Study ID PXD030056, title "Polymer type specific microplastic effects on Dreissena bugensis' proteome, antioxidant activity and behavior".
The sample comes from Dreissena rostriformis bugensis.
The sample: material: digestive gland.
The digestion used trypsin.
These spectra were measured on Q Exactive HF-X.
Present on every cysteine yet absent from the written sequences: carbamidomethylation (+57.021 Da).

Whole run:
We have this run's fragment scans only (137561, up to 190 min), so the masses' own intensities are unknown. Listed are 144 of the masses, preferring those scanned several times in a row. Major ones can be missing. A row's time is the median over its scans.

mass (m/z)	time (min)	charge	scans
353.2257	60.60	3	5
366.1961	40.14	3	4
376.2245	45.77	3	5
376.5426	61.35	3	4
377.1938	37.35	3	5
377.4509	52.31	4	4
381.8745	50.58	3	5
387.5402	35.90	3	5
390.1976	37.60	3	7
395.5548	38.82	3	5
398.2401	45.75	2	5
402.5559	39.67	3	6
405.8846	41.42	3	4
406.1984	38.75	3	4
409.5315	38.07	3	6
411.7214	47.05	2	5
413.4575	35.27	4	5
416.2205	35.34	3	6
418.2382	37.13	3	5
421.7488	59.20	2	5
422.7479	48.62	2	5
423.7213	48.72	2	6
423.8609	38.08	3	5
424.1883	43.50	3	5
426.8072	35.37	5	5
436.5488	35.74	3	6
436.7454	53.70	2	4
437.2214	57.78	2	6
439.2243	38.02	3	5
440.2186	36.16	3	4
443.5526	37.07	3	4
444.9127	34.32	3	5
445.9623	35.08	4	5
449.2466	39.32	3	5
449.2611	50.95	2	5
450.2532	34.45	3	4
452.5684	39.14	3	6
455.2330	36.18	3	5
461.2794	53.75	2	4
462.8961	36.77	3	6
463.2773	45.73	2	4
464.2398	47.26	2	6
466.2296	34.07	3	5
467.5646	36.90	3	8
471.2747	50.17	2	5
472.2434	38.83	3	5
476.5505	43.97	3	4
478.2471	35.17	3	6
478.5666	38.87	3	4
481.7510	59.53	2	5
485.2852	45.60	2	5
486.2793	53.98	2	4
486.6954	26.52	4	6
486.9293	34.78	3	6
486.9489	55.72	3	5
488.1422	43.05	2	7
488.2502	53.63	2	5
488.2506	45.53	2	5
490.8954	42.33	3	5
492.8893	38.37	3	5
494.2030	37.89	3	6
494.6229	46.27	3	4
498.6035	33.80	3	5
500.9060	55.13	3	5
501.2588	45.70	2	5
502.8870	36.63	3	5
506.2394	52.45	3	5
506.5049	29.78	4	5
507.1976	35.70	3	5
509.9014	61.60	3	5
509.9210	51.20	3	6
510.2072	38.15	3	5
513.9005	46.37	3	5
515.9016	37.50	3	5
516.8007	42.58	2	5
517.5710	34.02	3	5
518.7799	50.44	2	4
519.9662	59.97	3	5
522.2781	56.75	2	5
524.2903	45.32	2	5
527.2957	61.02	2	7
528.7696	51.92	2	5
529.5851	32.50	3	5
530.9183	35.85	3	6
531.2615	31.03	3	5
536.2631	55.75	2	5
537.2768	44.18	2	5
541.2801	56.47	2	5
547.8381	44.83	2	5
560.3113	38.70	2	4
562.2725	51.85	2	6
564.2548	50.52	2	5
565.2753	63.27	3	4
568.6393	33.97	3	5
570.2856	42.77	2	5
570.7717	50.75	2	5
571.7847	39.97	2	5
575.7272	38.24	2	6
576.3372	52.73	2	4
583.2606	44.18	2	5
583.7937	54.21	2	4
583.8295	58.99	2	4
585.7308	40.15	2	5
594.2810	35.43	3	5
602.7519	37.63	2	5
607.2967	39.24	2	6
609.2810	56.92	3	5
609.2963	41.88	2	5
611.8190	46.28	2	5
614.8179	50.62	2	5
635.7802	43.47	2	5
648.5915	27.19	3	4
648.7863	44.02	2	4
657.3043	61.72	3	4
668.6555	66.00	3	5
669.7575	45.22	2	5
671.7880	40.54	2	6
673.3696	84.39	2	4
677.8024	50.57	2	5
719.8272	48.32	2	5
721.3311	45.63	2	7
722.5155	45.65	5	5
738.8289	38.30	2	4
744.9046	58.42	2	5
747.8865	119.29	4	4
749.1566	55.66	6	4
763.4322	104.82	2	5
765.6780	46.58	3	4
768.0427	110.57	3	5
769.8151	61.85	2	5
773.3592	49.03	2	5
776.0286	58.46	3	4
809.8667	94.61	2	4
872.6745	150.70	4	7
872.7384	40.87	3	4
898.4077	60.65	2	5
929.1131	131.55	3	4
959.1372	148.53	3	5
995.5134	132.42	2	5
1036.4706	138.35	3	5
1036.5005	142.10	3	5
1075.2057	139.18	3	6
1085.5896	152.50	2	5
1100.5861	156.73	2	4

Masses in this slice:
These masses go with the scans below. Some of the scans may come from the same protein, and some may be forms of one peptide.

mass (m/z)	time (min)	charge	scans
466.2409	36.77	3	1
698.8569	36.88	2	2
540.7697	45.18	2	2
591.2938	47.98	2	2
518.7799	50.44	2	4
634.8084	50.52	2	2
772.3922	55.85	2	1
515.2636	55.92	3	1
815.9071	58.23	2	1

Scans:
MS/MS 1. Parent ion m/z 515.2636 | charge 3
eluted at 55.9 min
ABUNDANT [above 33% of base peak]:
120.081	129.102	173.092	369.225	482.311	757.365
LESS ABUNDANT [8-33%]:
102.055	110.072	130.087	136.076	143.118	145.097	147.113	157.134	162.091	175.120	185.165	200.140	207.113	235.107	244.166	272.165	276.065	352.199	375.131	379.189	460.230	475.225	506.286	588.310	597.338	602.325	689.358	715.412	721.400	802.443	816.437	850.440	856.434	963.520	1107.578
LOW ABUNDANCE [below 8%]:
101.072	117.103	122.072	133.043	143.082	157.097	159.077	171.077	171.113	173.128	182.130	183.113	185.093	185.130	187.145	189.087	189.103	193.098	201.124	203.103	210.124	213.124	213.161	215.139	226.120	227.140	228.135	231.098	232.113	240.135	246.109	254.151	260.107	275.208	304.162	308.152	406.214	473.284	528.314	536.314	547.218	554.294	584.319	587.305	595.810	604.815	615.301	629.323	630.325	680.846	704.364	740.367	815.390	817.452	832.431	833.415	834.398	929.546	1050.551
Fragment ions: {"y1+": 147.11, "y2+": 275.21, "y4+": 536.31, "y6+": 721.40, "y7+": 850.44, "y8+": 963.52, "y9+": 1050.55, "y10+": 1107.58, "y10++": 554.29, "y11++": 604.82, "b2+": 235.11, "y1-H2O+": 129.10, "y1-NH3+": 130.09, "y6-NH3+": 704.36, "y7-H2O+": 832.43, "y7-NH3+": 833.42, "y11-H2O++": 595.81, "a2+": 207.11, "internal-TGS": 246.11, "Imm-Q": 101.07, "Imm-E": 102.06, "Imm-F": 120.08}
Putative peptide: FSTTGSLEGQNFKK, very strong
From: Peptidase C1A papain C-terminal domain-containing protein (DPMN_033259, A0A9D4M5E5, Dreissena polymorpha)

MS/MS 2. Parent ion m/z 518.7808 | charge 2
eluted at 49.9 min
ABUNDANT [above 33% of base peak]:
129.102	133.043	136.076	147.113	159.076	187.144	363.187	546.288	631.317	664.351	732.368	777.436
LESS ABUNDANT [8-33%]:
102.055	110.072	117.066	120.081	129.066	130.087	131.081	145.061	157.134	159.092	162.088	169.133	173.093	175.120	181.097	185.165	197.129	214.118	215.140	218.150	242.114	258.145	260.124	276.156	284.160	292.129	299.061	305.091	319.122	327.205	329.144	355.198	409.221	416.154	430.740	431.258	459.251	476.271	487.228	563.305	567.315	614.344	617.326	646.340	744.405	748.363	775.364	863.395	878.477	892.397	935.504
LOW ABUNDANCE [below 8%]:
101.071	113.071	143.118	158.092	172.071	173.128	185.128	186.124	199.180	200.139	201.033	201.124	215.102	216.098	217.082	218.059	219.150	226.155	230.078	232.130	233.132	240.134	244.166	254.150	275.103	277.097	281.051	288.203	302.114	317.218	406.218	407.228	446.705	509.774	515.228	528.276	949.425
Fragment ions: {"y1+": 147.11, "y2+": 276.16, "y3+": 363.19, "y4+": 476.27, "y5+": 563.31, "y6+": 664.35, "y7+": 777.44, "y8+": 878.48, "y9+": 935.50, "b2+": 159.08, "b3+": 260.12, "y1-H2O+": 129.10, "y1-NH3+": 130.09, "y2-H2O+": 258.15, "y6-H2O+": 646.34, "y8-H2O++": 430.74, "b3-H2O+": 242.11, "b4-H2O+": 355.20, "a2+": 131.08, "a3+": 232.13, "precursor-H2O++": 509.77, "Imm-E": 102.06}
Putative peptide: TGTLTSLSEK, very strong
From: Peptidase C1A papain C-terminal domain-containing protein (DPMN_033259, A0A9D4M5E5, Dreissena polymorpha)

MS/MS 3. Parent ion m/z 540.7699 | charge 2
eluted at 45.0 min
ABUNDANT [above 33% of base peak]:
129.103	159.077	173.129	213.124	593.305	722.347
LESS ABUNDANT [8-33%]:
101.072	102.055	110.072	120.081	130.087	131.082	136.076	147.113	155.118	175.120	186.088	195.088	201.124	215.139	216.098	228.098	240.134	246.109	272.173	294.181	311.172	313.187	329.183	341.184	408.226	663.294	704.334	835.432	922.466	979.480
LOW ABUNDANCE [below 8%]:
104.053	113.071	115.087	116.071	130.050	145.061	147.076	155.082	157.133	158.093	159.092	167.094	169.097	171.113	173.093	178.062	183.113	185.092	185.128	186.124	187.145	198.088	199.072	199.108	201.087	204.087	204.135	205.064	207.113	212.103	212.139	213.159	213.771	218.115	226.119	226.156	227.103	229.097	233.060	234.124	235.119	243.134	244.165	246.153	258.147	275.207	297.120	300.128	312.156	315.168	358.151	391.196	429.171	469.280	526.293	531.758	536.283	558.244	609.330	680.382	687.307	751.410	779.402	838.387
Fragment ions: {"y1+": 147.11, "y2+": 294.18, "y3+": 408.23, "y4+": 536.28, "y5+": 593.31, "y6+": 722.35, "y7+": 835.43, "y8+": 922.47, "y9+": 979.48, "b2+": 159.08, "b3+": 246.11, "y1-H2O+": 129.10, "y1-NH3+": 130.09, "y3-NH3+": 391.20, "y6-H2O+": 704.33, "b3-H2O+": 228.10, "b4-H2O+": 341.18, "a2+": 131.08, "a3+": 218.12, "internal-GSL-H2O": 240.13, "internal-GSL": 258.15, "internal-EGQN": 429.17, "Imm-Q": 101.07, "Imm-E": 102.06, "Imm-F": 120.08}
Putative peptide: TGSLEGQNFK, very strong
From: Peptidase C1A papain C-terminal domain-containing protein (DPMN_033259, A0A9D4M5E5, Dreissena polymorpha)

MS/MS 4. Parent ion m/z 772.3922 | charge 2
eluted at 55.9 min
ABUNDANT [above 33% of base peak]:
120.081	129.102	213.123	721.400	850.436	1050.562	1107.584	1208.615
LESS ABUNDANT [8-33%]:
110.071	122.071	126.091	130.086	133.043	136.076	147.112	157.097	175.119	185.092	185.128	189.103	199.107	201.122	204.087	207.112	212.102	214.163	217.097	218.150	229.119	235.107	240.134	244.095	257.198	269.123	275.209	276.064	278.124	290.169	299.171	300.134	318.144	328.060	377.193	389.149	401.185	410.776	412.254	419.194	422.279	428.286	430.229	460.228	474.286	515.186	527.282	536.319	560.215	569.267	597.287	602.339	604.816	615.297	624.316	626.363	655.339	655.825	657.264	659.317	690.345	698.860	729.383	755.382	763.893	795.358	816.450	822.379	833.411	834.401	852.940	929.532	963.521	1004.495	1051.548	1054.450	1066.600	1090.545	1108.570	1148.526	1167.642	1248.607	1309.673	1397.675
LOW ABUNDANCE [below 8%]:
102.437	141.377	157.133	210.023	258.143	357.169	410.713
Same neutral mass as scan 1, at another charge and at about the same time. Shared peaks include that scan's y2+, y4+, y6+, y7+, y8+, y9+, y10+ and y11++.
Fragment ions: {"y1+": 147.11, "y2+": 275.21, "y3+": 422.28, "y4+": 536.32, "y6+": 721.40, "y7+": 850.44, "y8+": 963.52, "y9+": 1050.56, "y10+": 1107.58, "y11+": 1208.62, "y11++": 604.82, "y12+": 1309.67, "y12++": 655.34, "y13++": 698.86, "b2+": 235.11, "b13+": 1397.68, "y1-H2O+": 129.10, "y1-NH3+": 130.09, "y2-H2O+": 257.20, "y7-NH3+": 833.41, "y10-NH3+": 1090.55, "b2-H2O+": 217.10, "b3-H2O+": 318.14, "b4-H2O+": 419.19, "b13-H2O++": 690.35, "a2+": 207.11, "precursor-NH3++": 763.89, "internal-GSL-H2O": 240.13, "internal-GSL": 258.14, "Imm-F": 120.08}
Putative peptide: FSTTGSLEGQNFKK, very strong
From: Peptidase C1A papain C-terminal domain-containing protein (DPMN_033259, A0A9D4M5E5, Dreissena polymorpha)

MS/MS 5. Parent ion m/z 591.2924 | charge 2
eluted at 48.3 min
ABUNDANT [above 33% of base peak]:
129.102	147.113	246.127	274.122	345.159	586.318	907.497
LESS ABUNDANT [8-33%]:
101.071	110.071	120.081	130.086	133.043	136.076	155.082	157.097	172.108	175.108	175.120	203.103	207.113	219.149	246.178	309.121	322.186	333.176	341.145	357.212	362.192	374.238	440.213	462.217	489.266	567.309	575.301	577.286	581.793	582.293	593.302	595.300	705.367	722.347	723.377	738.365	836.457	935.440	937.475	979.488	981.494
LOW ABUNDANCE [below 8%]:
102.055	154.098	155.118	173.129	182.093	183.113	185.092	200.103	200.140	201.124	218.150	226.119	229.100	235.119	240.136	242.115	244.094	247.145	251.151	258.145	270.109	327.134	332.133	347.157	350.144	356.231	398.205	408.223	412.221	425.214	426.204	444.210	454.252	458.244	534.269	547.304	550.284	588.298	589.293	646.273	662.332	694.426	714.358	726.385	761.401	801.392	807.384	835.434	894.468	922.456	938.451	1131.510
Against scan 3, the neutral mass is about 101.05 Da heavier. The peaks in common include that scan's y1+, y3+, y5+, y6+, y7+, y8+ and y9+. Moved by the same mass: that scan's b3+ to 347.16 (b4+ here).
Fragment ions: {"y1+": 147.11, "y3+": 408.22, "y5+": 593.30, "y6+": 722.35, "y7+": 835.43, "y8+": 922.46, "y9+": 979.49, "b2+": 203.10, "b4+": 347.16, "b6+": 589.29, "y1-H2O+": 129.10, "y1-NH3+": 130.09, "b2-H2O+": 185.09, "b3-H2O+": 242.12, "a2+": 175.11, "precursor-H2O++": 582.29, "Imm-Q": 101.07, "Imm-E": 102.06, "Imm-F": 120.08}
Putative peptide: TTGSLEGQNFK, strong
From: Peptidase C1A papain C-terminal domain-containing protein (DPMN_033259, A0A9D4M5E5, Dreissena polymorpha)

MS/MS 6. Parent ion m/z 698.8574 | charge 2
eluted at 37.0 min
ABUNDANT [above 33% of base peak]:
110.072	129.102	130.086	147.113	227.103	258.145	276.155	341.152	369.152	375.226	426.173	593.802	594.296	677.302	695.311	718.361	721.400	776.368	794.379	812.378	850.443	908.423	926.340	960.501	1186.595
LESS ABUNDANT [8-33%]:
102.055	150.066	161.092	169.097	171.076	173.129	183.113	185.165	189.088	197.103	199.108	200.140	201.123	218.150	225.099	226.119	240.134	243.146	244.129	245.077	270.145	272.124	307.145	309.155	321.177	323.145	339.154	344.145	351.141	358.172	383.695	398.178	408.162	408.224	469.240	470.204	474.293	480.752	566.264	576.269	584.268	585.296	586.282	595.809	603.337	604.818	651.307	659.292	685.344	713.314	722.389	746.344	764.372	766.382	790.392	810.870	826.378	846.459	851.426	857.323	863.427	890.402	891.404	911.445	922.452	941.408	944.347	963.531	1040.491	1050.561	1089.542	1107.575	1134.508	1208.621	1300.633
Compared with scan 1, this peptide measures about 147.07 Da lighter. The peaks in common include that scan's y1+, y6+, y7+, y8+, y9+, y10+ and y11++.
Fragment ions: {"y1+": 147.11, "y6+": 721.40, "y7+": 850.44, "y8+": 963.53, "y9+": 1050.56, "y10+": 1107.58, "y11+": 1208.62, "y11++": 604.82, "b2+": 189.09, "y1-H2O+": 129.10, "y1-NH3+": 130.09, "y11-H2O++": 595.81, "b2-H2O+": 171.08, "b3-H2O+": 272.12, "a2+": 161.09, "Imm-E": 102.06}
Putative peptide: STTGSLEGQNFKK, strong
From: Peptidase C1A papain C-terminal domain-containing protein (DPMN_033259, A0A9D4M5E5, Dreissena polymorpha)

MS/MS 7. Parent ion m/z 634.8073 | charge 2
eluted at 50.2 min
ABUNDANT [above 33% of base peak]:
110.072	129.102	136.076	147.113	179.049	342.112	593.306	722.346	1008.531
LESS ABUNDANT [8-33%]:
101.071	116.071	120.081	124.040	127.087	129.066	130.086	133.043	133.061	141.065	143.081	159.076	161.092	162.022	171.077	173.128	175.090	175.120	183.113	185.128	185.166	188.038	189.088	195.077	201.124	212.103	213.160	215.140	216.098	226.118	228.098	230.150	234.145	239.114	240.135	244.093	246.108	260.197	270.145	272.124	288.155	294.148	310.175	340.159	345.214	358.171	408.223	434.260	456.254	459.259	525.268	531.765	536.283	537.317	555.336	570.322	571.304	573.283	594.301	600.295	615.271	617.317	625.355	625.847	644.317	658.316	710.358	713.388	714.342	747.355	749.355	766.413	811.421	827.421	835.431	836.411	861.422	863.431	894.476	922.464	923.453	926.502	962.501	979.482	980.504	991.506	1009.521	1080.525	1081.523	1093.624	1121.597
Against scan 5, the neutral mass is about 87.03 Da heavier. The peaks in common include scan 5's y1+, y3+, y5+, y6+, y7+, y8+ and y9+.
Fragment ions: {"y1+": 147.11, "y3+": 408.22, "y4+": 536.28, "y5+": 593.31, "y6+": 722.35, "y7+": 835.43, "y8+": 922.46, "y9+": 979.48, "y10+": 1080.53, "b2+": 189.09, "y1-H2O+": 129.10, "y1-NH3+": 130.09, "y10-H2O++": 531.77, "b2-H2O+": 171.08, "b3-H2O+": 272.12, "a2+": 161.09, "internal-TGS-H2O": 228.10, "internal-TGS": 246.11, "Imm-Q": 101.07, "Imm-F": 120.08, "y10+ iso1": 1081.52}
Putative peptide: STTGSLEGQNFK, very strong
From: Peptidase C1A papain C-terminal domain-containing protein (DPMN_033259, A0A9D4M5E5, Dreissena polymorpha)

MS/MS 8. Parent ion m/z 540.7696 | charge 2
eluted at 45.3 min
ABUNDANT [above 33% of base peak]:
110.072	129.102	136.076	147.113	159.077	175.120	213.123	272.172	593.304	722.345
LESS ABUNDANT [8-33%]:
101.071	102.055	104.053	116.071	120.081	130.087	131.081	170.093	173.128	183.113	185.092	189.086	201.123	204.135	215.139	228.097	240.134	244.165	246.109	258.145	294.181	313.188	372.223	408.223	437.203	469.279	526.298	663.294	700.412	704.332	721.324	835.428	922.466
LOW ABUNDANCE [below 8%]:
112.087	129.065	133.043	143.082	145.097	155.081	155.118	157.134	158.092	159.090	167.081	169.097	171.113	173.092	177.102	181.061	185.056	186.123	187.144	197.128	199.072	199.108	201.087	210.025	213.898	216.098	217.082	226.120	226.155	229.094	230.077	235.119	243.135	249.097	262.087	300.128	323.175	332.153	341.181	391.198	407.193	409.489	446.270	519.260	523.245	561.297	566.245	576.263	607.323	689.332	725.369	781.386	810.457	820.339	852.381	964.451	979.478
Same precursor as scan 3 and at about the same time. Shared peaks include that scan's y1+, y2+, y3+, y5+, y6+, y7+, y8+ and y9+.
Fragment ions: {"y1+": 147.11, "y2+": 294.18, "y3+": 408.22, "y5+": 593.30, "y6+": 722.35, "y7+": 835.43, "y8+": 922.47, "y9+": 979.48, "b2+": 159.08, "b3+": 246.11, "y1-H2O+": 129.10, "y1-NH3+": 130.09, "y3-NH3+": 391.20, "y4-NH3+": 519.26, "y6-H2O+": 704.33, "b3-H2O+": 228.10, "b4-H2O+": 341.18, "a2+": 131.08, "internal-GSL-H2O": 240.13, "internal-GSL": 258.15, "internal-GQN": 300.13, "Imm-Q": 101.07, "Imm-E": 102.06, "Imm-F": 120.08}
Putative peptide: TGSLEGQNFK, very strong
From: Peptidase C1A papain C-terminal domain-containing protein (DPMN_033259, A0A9D4M5E5, Dreissena polymorpha)

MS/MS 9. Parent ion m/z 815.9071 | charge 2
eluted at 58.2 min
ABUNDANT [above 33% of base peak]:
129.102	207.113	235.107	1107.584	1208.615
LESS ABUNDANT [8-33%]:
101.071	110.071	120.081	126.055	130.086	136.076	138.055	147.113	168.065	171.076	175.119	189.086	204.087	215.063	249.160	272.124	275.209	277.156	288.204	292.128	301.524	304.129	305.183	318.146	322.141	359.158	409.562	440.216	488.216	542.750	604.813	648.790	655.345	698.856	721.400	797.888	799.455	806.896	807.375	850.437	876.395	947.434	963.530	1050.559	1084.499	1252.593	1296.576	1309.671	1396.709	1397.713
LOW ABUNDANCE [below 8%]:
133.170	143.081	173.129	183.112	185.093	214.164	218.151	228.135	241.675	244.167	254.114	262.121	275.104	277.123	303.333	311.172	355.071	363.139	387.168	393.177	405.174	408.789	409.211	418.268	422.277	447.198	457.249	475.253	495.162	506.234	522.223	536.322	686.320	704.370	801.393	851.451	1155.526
Relative to scan 4, this peptide measures about 87.03 Da heavier. Shared peaks include that scan's y8+, y9+, y10+, y11+, y11++, y12+, y12++ and y13++. Shifted by that mass: scan 4's b2+ to 322.14 (b3+ here).
Fragment ions: {"y1+": 147.11, "y2+": 275.21, "y3+": 422.28, "y4+": 536.32, "y6+": 721.40, "y7+": 850.44, "y8+": 963.53, "y9+": 1050.56, "y10+": 1107.58, "y11+": 1208.62, "y11++": 604.81, "y12+": 1309.67, "y12++": 655.35, "y13+": 1396.71, "y13++": 698.86, "b2+": 235.11, "b3+": 322.14, "y1-H2O+": 129.10, "y1-NH3+": 130.09, "y6-NH3+": 704.37, "b3-H2O+": 304.13, "b4-H2O+": 405.17, "b5-H2O+": 506.23, "a2+": 207.11, "precursor-H2O++": 806.90, "internal-ST-H2O": 171.08, "internal-ST": 189.09, "internal-NF": 262.12, "internal-GQNF": 447.20, "Imm-Q": 101.07, "Imm-F": 120.08, "y13+ iso1": 1397.71}
Putative peptide: SFSTTGSLEGQNFKK, very strong
From: Peptidase C1A papain C-terminal domain-containing protein (DPMN_033259, A0A9D4M5E5, Dreissena polymorpha)

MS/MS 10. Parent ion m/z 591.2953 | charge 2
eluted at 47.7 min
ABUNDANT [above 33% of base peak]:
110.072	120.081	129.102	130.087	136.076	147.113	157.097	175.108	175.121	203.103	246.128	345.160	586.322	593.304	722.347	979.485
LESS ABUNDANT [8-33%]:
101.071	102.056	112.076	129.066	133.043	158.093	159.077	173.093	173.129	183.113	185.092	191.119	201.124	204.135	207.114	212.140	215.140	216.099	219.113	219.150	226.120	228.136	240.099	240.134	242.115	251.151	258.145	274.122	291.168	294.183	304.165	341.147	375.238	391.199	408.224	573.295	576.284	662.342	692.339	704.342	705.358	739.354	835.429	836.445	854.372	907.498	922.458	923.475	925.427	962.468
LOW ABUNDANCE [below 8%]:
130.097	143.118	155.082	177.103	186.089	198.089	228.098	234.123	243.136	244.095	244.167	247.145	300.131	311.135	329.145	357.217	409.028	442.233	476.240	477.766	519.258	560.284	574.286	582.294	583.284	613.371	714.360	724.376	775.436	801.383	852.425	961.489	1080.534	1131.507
Same precursor as scan 5. Recurring here: scan 5's b2+, y1+, y3+, y5+, y6+, y7+, y8+ and y9+.
Fragment ions: {"y1+": 147.11, "y2+": 294.18, "y3+": 408.22, "y5+": 593.30, "y6+": 722.35, "y7+": 835.43, "y8+": 922.46, "y9+": 979.49, "y10+": 1080.53, "b2+": 203.10, "y1-H2O+": 129.10, "y1-NH3+": 130.09, "y3-NH3+": 391.20, "y4-NH3+": 519.26, "y5-NH3+": 576.28, "y6-H2O+": 704.34, "b2-H2O+": 185.09, "b3-H2O+": 242.12, "b4-H2O+": 329.15, "b5-H2O+": 442.23, "a2+": 175.11, "precursor-H2O++": 582.29, "internal-GQ-CO": 158.09, "internal-TG": 159.08, "internal-SL-CO": 173.13, "internal-SL-H2O": 183.11, "internal-GQ": 186.09, "internal-SL": 201.12, "internal-LE-CO": 215.14, "internal-GSL-H2O": 240.13, "internal-LE": 243.14, "internal-GSL": 258.15, "internal-GQN": 300.13, "Imm-Q": 101.07, "Imm-E": 102.06, "Imm-F": 120.08}
Putative peptide: TTGSLEGQNFK, very strong
From: Peptidase C1A papain C-terminal domain-containing protein (DPMN_033259, A0A9D4M5E5, Dreissena polymorpha)

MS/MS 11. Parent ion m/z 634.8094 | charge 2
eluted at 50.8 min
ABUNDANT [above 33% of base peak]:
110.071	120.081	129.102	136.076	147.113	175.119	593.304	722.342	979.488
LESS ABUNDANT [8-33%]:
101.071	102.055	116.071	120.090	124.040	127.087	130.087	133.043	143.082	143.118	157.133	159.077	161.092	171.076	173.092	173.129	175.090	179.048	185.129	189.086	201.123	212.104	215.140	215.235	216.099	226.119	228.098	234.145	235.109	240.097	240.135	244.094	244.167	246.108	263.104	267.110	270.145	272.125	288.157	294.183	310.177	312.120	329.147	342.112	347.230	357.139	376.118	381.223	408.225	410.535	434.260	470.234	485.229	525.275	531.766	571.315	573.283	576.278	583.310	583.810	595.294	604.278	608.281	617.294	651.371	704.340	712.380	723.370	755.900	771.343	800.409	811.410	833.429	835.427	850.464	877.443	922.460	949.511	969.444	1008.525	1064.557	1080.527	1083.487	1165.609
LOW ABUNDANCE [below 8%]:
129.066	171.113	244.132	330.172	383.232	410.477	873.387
Same precursor as scan 7. Shared peaks include that scan's y1+, y3+, y5+, y6+, y7+, y8+, y9+ and y10+.
Fragment ions: {"y1+": 147.11, "y2+": 294.18, "y3+": 408.23, "y5+": 593.30, "y6+": 722.34, "y7+": 835.43, "y8+": 922.46, "y9+": 979.49, "y10+": 1080.53, "b2+": 189.09, "y1-H2O+": 129.10, "y1-NH3+": 130.09, "y5-NH3+": 576.28, "y6-H2O+": 704.34, "y10-H2O++": 531.77, "b2-H2O+": 171.08, "b3-H2O+": 272.13, "b4-H2O+": 329.15, "a2+": 161.09, "internal-TGS-H2O": 228.10, "internal-TGS": 246.11, "Imm-Q": 101.07, "Imm-E": 102.06, "Imm-F": 120.08}
Putative peptide: STTGSLEGQNFK, very strong
From: Peptidase C1A papain C-terminal domain-containing protein (DPMN_033259, A0A9D4M5E5, Dreissena polymorpha)

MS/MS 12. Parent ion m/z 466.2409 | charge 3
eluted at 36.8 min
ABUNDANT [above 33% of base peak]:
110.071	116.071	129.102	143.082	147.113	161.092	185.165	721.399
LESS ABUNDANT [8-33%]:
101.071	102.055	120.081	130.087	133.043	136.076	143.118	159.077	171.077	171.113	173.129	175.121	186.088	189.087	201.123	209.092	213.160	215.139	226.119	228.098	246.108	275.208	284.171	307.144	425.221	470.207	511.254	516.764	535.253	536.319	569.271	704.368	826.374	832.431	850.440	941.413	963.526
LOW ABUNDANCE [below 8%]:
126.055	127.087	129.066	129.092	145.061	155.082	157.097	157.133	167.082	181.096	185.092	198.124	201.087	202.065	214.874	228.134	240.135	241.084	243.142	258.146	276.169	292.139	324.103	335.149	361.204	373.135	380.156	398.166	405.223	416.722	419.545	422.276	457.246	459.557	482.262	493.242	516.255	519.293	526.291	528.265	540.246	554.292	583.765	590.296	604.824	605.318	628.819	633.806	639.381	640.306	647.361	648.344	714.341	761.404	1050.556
The same neutral mass as scan 6, in a different charge state and at about the same time. The peaks in common include that scan's b2+, y1+, y6+, y7+, y8+ and y9+.
Fragment ions: {"y1+": 147.11, "y2+": 275.21, "y3+": 422.28, "y4+": 536.32, "y6+": 721.40, "y6++": 361.20, "y7+": 850.44, "y8+": 963.53, "y8++": 482.26, "y9+": 1050.56, "y10++": 554.29, "b2+": 189.09, "y1-H2O+": 129.10, "y1-NH3+": 130.09, "y4-NH3+": 519.29, "y6-NH3+": 704.37, "y7-H2O+": 832.43, "y7-H2O++": 416.72, "b2-H2O+": 171.08, "a2+": 161.09, "internal-TGS-H2O": 228.10, "internal-GSL-H2O": 240.14, "internal-TGS": 246.11, "internal-GSL": 258.15, "Imm-Q": 101.07, "Imm-E": 102.06, "Imm-F": 120.08}
Putative peptide: STTGSLEGQNFKK, very strong
From: Peptidase C1A papain C-terminal domain-containing protein (DPMN_033259, A0A9D4M5E5, Dreissena polymorpha)

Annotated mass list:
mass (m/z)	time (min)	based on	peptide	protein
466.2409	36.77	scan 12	STTGSLEGQNFKK	Peptidase C1A papain C-terminal domain-containing protein (A0A9D4M5E5)
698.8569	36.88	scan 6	STTGSLEGQNFKK	Peptidase C1A papain C-terminal domain-containing protein (A0A9D4M5E5)
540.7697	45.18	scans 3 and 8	TGSLEGQNFK	Peptidase C1A papain C-terminal domain-containing protein (A0A9D4M5E5)
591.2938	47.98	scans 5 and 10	TTGSLEGQNFK	Peptidase C1A papain C-terminal domain-containing protein (A0A9D4M5E5)
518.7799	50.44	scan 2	TGTLTSLSEK	Peptidase C1A papain C-terminal domain-containing protein (A0A9D4M5E5)
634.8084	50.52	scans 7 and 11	STTGSLEGQNFK	Peptidase C1A papain C-terminal domain-containing protein (A0A9D4M5E5)
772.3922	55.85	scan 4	FSTTGSLEGQNFKK	Peptidase C1A papain C-terminal domain-containing protein (A0A9D4M5E5)
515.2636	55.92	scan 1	FSTTGSLEGQNFKK	Peptidase C1A papain C-terminal domain-containing protein (A0A9D4M5E5)
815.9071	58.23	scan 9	SFSTTGSLEGQNFKK	Peptidase C1A papain C-terminal domain-containing protein (A0A9D4M5E5)

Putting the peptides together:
- Scans 1, 2, 3, 4, 5, 6, 7, 8, 9, 10, 11 and 12: 7 peptides of Peptidase C1A papain C-terminal domain-containing protein (DPMN_033259, A0A9D4M5E5, Dreissena polymorpha). These scans cover residues 12-36 of its 202 residues.